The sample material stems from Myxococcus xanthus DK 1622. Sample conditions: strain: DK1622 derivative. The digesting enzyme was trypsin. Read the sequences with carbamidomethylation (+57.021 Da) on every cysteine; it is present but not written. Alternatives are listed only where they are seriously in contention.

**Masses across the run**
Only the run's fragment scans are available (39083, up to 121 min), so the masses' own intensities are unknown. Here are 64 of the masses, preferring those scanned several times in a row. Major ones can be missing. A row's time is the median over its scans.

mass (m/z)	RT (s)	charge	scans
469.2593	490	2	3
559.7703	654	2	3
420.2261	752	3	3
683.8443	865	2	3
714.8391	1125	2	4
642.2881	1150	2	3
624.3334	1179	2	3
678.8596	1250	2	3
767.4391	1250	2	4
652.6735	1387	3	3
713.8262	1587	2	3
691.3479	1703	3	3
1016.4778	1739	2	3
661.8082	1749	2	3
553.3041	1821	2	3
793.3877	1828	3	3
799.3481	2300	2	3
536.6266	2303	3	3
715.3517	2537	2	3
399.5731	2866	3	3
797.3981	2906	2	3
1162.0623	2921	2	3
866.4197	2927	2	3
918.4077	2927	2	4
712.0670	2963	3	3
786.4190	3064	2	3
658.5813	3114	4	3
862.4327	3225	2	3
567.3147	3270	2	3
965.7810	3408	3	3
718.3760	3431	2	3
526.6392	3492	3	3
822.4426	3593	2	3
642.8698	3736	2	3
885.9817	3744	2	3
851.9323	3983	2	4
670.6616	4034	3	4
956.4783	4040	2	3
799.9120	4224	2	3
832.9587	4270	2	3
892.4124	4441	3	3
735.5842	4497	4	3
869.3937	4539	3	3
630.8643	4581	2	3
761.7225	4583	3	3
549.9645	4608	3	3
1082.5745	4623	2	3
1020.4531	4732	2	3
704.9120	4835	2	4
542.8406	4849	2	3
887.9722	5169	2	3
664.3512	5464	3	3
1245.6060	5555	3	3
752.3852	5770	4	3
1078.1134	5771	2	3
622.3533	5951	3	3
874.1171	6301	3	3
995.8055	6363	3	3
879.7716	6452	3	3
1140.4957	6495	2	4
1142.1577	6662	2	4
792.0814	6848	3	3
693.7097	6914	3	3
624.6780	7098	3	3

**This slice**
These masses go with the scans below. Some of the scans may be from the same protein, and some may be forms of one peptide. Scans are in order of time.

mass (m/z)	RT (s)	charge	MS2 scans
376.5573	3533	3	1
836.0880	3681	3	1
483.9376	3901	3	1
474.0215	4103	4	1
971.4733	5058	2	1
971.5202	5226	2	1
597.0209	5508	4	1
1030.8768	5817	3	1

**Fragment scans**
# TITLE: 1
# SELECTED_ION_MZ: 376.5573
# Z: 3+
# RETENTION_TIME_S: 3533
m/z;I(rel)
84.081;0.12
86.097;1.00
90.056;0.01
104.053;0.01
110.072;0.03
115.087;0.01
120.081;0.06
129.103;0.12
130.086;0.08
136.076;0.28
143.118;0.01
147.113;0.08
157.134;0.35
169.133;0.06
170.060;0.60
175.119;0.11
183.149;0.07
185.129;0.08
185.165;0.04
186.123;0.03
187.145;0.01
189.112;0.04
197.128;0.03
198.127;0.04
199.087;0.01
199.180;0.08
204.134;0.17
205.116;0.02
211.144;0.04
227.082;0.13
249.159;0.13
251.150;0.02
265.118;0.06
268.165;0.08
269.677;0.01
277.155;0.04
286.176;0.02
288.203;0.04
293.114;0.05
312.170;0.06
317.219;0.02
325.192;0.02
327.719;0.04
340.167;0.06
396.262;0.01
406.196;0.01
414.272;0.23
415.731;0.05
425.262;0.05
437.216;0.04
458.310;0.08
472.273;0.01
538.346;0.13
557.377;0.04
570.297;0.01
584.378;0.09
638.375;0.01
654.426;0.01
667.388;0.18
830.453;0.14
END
Matched peaks: 86.097 immonium L/I, 110.072 immonium H, 136.076 immonium Y, 157.134 a2+, 175.119 y1+, 185.129 b2+, 249.159 int(IY-CO), 251.150 int(LH), 265.118 int(YE-CO), 269.677 y4++, 277.155 int(IY), 288.203 y2+, 293.114 int(YE), 325.192 y5-H2O++, 406.196 int(IYE), 415.731 y6++, 425.262 y3+, 472.273 y7++, 538.346 y4+, 667.388 y5+, 830.453 y6+
Peptide candidates:
1) ALIYELHLR (secure, 99%)
Source protein: maltose alpha-D-glucosyltransferase (treS, Q1D652)

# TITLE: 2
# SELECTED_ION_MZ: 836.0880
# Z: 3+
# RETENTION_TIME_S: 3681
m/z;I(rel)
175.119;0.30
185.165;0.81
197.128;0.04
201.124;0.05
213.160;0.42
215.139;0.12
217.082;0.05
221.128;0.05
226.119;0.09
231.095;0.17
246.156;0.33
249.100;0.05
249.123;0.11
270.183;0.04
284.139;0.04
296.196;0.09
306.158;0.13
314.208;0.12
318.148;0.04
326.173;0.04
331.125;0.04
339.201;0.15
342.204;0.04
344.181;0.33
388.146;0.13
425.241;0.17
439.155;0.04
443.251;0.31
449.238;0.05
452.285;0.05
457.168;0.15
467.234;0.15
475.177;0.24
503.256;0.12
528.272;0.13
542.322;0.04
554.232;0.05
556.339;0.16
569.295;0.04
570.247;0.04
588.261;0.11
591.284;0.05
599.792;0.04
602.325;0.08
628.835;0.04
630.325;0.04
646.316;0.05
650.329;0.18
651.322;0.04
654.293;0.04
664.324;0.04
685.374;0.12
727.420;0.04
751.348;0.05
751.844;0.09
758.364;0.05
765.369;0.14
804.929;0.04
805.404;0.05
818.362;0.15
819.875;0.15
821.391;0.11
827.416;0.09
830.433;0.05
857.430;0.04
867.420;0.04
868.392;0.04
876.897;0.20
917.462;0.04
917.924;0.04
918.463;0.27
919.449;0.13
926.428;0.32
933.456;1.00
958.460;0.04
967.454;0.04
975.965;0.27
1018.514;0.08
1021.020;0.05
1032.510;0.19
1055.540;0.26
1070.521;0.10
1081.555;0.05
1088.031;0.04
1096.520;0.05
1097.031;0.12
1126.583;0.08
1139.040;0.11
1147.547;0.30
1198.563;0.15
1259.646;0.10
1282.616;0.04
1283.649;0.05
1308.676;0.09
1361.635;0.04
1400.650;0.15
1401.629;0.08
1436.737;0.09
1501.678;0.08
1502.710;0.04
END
Matched peaks: 175.119 y1+, 185.165 a2+, 197.128 int(IT-H2O), 213.160 b2+, 215.139 int(IT), 246.156 y2+, 284.139 int(PW), 296.196 b3-H2O+, 314.208 b3+, 326.173 int(ITE-H2O), 331.125 int(SDQ), 342.204 int(ELV), 344.181 int(ITE), 425.241 b4-H2O+, 443.251 b4+, 467.234 y7++, 503.256 y4+, 556.339 b5+, 591.284 y9-NH3++, 599.792 y9++, 650.329 y5+, 751.348 y12++, 765.369 y19+++, 819.875 y13++, 827.416 b15-NH3++, 868.392 y14-NH3++, 876.897 y14++, 917.924 y15-NH3++, 926.428 y15++, 933.456 y7+, 967.454 y16-NH3++, 975.965 y16++, 1032.510 y17++, 1070.521 y8+, 1088.031 y18-H2O++, 1097.031 y18++, 1139.040 y19-NH3++, 1147.547 y19++, 1198.563 y9+, 1308.676 b12+, 1400.650 y11+, 1436.737 b13+, 1501.678 y12+
Peptide candidates:
1) VITELVVNHTSDQHPWFQEAR (secure, 99%)
Source protein: maltose alpha-D-glucosyltransferase (treS, Q1D652)

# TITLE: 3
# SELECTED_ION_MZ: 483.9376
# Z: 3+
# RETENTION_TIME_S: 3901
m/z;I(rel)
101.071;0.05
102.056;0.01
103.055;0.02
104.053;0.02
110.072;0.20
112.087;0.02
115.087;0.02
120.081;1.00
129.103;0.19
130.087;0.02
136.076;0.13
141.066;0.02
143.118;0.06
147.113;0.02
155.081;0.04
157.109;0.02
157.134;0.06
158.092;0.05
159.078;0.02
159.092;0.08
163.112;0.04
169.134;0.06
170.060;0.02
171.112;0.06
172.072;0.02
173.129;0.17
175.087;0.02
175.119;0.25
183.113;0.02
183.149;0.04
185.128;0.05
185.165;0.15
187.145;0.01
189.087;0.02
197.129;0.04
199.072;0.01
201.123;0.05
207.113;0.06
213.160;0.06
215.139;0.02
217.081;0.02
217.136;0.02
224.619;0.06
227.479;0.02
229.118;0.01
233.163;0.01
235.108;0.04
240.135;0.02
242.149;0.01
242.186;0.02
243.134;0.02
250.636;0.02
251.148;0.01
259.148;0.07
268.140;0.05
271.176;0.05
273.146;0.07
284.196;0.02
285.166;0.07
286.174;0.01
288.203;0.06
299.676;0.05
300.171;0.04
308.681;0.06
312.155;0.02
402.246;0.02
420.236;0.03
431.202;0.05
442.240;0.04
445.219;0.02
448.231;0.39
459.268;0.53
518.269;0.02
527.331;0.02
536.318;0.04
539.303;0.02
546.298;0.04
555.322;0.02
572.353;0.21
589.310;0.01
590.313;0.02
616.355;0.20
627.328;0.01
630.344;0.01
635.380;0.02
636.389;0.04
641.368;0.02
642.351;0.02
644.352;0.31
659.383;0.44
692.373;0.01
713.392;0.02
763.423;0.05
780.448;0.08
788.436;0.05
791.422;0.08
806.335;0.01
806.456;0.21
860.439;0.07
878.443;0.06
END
Matched peaks: 101.071 a1+, 112.087 immonium R-NH3, 120.081 immonium F, 136.076 immonium Y, 143.118 int(LG-CO), 157.109 y1-H2O+, 158.092 y1-NH3+, 169.134 int(PV-CO), 171.112 int(LG), 172.072 int(GN), 173.129 int(SL-CO), 175.119 y1+, 183.113 int(SL-H2O), 197.129 int(PV), 201.123 int(SL), 207.113 int(FS-CO), 224.619 b3++, 235.108 int(FS), 268.140 b2-NH3+, 271.176 y2-NH3+, 273.146 b4++, 285.166 b2+, 288.203 y2+, 402.246 y3+, 420.236 a3+, 431.202 b3-NH3+, 442.240 y4-NH3+, 448.231 b3+, 459.268 y4+, 555.322 y5-NH3+, 572.353 y5+, 616.355 a5+, 627.328 b5-NH3+, 641.368 y6-H2O+, 642.351 y6-NH3+, 644.352 b5+, 659.383 y6+, 763.423 a6+, 788.436 y7-H2O+, 791.422 b6+, 806.456 y7+, 860.439 b7-H2O+
Peptide candidates:
1) QRYPVFSLGNLR (secure, 98%)
Source protein: maltose alpha-D-glucosyltransferase (treS, Q1D652)

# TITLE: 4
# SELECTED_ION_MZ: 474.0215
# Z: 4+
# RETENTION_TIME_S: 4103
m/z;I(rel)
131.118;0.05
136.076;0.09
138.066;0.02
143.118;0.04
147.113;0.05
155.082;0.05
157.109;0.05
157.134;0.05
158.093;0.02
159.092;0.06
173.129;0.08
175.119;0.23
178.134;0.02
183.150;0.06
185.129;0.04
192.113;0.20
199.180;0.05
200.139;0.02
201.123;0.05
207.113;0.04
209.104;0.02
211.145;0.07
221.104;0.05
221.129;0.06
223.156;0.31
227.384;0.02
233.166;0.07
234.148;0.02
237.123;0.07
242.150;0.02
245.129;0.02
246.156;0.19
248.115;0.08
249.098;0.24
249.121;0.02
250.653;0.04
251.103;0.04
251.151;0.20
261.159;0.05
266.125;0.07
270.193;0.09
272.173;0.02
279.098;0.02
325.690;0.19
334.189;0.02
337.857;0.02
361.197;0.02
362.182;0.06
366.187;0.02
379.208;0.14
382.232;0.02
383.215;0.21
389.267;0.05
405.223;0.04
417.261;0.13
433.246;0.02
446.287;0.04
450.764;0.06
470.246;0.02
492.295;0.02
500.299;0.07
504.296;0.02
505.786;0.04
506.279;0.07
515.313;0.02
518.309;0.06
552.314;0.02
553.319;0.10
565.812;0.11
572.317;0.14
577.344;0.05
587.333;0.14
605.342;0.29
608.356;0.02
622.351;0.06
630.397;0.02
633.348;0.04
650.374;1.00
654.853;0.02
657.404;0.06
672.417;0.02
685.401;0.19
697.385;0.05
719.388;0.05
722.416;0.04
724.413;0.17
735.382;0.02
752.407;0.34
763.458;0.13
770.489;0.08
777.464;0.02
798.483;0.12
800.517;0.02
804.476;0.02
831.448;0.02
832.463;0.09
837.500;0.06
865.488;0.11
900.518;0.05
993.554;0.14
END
Matched peaks: 155.082 int(PG), 157.109 y1-H2O+, 158.093 y1-NH3+, 175.119 y1+, 183.150 int(IP-CO), 192.113 y3++, 209.104 int(HA), 211.145 int(IP), 221.129 int(FT-CO), 223.156 int(HI-CO), 233.166 int(IF-CO), 242.150 int(LQ), 246.156 y2+, 249.121 int(FT), 250.653 b4-H2O++, 251.151 int(HI), 261.159 int(IF), 266.125 int(QH), 270.193 b2+, 325.690 y6++, 366.187 y3-NH3+, 379.208 int(LQH), 382.232 y7++, 383.215 y3+, 389.267 a3+, 405.223 int(HIPG), 417.261 b3+, 433.246 b7++, 450.764 y8++, 492.295 int(LQHI), 500.299 b4-H2O+, 506.279 y9-NH3++, 518.309 b4+, 553.319 y5+, 565.812 b9++, 577.344 a5+, 587.333 b5-H2O+, 605.342 b5+, 622.351 b10++, 633.348 y6-NH3+, 650.374 y6+, 724.413 a6+, 735.382 b6-NH3+, 752.407 b6+, 763.458 y7+, 837.500 a7+, 865.488 b7+, 900.518 y8+, 993.554 b8+
Peptide candidates:
1) RIFTSFLQHIPGIHAR (secure, 99%)
Source protein: Mannosyltransferase (MXAN_2921, Q1D891)

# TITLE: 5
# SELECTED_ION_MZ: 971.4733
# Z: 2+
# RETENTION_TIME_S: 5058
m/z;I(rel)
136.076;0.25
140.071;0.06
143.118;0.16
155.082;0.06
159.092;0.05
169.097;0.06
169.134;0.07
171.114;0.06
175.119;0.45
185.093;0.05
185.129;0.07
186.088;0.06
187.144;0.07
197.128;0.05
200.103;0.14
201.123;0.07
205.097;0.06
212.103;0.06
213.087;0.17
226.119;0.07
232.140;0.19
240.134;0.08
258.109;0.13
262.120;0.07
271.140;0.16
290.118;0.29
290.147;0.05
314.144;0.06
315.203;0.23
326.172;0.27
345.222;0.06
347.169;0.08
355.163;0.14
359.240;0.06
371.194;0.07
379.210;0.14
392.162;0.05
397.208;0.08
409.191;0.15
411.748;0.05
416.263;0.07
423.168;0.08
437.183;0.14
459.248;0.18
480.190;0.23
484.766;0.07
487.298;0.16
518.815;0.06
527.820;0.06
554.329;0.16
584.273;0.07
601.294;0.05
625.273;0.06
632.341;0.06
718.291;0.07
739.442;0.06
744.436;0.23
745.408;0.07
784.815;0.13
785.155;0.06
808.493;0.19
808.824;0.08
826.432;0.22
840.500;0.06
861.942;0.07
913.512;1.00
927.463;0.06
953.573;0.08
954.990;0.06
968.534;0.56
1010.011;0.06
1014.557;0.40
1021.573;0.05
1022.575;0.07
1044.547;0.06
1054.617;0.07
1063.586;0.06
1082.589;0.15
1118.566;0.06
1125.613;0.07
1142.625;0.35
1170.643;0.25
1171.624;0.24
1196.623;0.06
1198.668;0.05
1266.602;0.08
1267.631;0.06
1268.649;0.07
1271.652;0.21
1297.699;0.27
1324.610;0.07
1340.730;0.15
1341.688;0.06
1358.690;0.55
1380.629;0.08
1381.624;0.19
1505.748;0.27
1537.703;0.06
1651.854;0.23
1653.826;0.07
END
Matched peaks: 175.119 y1+, 262.120 a3+, 290.118 b3+, 345.222 y3+, 409.191 a4+, 416.263 y4+, 437.183 b4+, 487.298 y5+, 913.512 y9+, 1014.557 y10+, 1142.625 y11+, 1271.652 y12+, 1341.688 y13-NH3+, 1358.690 y13+, 1505.748 y14+
Peptide candidates:
1) TGMFFSEQTPESLAAAVR (secure, 99%)
Source protein: Mannosyltransferase (MXAN_2921, Q1D891)

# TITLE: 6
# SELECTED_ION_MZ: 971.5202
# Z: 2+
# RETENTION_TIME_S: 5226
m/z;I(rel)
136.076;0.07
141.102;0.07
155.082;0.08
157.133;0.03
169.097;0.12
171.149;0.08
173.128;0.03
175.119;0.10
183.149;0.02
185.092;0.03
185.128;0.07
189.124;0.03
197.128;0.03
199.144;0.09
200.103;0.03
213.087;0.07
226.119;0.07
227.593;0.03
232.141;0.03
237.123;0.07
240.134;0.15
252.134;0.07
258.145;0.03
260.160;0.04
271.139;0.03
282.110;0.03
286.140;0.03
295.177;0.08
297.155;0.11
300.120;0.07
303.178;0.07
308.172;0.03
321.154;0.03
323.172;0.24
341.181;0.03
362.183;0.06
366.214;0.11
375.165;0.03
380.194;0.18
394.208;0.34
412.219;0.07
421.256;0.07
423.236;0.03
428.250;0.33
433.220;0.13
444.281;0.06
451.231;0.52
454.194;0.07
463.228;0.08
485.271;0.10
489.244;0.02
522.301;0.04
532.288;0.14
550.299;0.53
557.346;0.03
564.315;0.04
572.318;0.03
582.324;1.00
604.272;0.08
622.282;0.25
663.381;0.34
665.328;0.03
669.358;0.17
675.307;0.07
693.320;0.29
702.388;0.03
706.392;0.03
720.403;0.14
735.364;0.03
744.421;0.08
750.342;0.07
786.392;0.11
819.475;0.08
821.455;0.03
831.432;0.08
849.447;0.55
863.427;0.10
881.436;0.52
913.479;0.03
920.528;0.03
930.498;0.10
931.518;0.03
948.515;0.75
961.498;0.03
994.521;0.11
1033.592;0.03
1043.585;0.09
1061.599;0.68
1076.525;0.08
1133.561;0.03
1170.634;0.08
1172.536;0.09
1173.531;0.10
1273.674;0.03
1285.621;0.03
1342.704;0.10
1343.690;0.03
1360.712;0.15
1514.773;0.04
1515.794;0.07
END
Matched peaks: 141.102 int(PA-CO), 155.082 int(PG), 169.097 int(PA), 185.092 int(SP), 189.124 y2+, 200.103 int(AAG), 213.087 int(PD), 226.119 int(GPA), 240.134 int(PAA), 252.134 int(PGP), 260.160 y3+, 282.110 int(PDS-H2O), 286.140 int(GEV), 297.155 int(GPAA), 300.120 int(PDS), 308.172 int(HAV), 323.172 int(PGPA), 362.183 b3-H2O+, 380.194 b3+, 394.208 int(PGPAA), 421.256 int(IHAV), 423.236 a4+, 428.250 y5+, 433.220 b4-H2O+, 451.231 b4+, 454.194 int(PDSPG), 485.271 y6+, 522.301 b10-H2O++, 532.288 b5-H2O+, 550.299 b5+, 582.324 y7+, 663.381 b6+, 669.358 y8+, 702.388 b7-H2O+, 720.403 b7+, 821.455 a8+, 831.432 b8-H2O+, 849.447 b8+, 863.427 y10-H2O+, 881.436 y10+, 930.498 b9-H2O+, 948.515 b9+, 994.521 y11+, 1043.585 b10-H2O+, 1061.599 b10+, 1273.674 b12+, 1342.704 b13-H2O+, 1360.712 b13+, 1514.773 b15+
Peptide candidates:
1) EIHAVLGEVLPDSPGPAAGL (secure, 99%)
Source protein: Mannosyltransferase (MXAN_2921, Q1D891)

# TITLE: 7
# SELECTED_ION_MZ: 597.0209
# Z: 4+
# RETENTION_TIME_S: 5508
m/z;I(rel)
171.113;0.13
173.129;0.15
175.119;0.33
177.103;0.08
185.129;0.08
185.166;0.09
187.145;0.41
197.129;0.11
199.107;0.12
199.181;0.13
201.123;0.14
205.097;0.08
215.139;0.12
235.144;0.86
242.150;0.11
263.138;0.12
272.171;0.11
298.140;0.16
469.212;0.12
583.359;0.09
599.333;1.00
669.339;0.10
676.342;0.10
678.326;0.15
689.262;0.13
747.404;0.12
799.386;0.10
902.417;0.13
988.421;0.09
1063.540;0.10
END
Matched peaks: 175.119 y1+, 177.103 int(FG-CO), 197.129 int(PV), 205.097 int(FG), 235.144 a2+, 263.138 b2+, 272.171 y2+, 599.333 y5+, 678.326 y11++, 902.417 y15++, 988.421 y17++
Peptide candidates:
1) VYFGDGDEFHMGFHFPVMPR (probable, 90%)
Source protein: maltose alpha-D-glucosyltransferase (treS, Q1D652)

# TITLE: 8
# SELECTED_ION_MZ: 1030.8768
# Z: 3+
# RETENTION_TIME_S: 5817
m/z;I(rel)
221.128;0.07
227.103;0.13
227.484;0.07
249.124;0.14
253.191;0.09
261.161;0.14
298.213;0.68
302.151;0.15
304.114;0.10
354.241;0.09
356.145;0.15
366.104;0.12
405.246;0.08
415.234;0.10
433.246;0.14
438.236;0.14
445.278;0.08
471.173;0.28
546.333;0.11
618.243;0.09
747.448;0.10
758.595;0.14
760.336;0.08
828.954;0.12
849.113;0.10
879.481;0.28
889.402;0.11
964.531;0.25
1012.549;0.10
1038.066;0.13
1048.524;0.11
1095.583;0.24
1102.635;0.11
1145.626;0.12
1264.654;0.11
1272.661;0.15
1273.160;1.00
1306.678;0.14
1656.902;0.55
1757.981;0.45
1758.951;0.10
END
Matched peaks: 221.128 int(FT-CO), 227.103 int(PE), 249.124 int(FT), 261.161 int(IF), 298.213 b3+, 356.145 int(PEE), 438.236 y4+, 445.278 b4+, 471.173 int(PEED), 546.333 b5+, 618.243 int(PEEDF), 747.448 y7+, 828.954 y16++, 879.481 y17++, 964.531 y19++, 1038.066 y20++, 1095.583 y21++, 1102.635 y11+, 1264.654 y24-NH3++, 1273.160 y24++, 1656.902 y16+, 1757.981 y17+
Peptide candidates:
1) ALIFTPEEDFGITPLESQAAGRPVIAYGK (probable, 90%)
Source protein: Mannosyltransferase (MXAN_2921, Q1D891)

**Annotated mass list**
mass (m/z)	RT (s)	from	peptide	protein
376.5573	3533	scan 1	ALIYELHLR	treS
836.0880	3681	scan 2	VITELVVNHTSDQHPWFQEAR	treS
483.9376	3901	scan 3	QRYPVFSLGNLR	treS
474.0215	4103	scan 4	RIFTSFLQHIPGIHAR	Mannosyltransferase (Q1D891)
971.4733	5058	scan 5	TGMFFSEQTPESLAAAVR	Mannosyltransferase (Q1D891)
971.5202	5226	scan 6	EIHAVLGEVLPDSPGPAAGL	Mannosyltransferase (Q1D891)
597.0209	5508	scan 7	VYFGDGDEFHMGFHFPVMPR	treS
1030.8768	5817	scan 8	ALIFTPEEDFGITPLESQAAGRPVIAYGK	Mannosyltransferase (Q1D891)

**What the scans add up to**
- Scans 1, 2, 3 and 7: 4 peptides of maltose alpha-D-glucosyltransferase (treS, Q1D652). These scans cover residues 11-19, 97-117, 254-273 and 453-464 of its 551 residues.
- Scans 4, 5, 6 and 8: 4 peptides of Mannosyltransferase (MXAN_2921, Q1D891). These scans cover residues 50-65, 273-301, 312-329 and 362-381 of its 381 residues.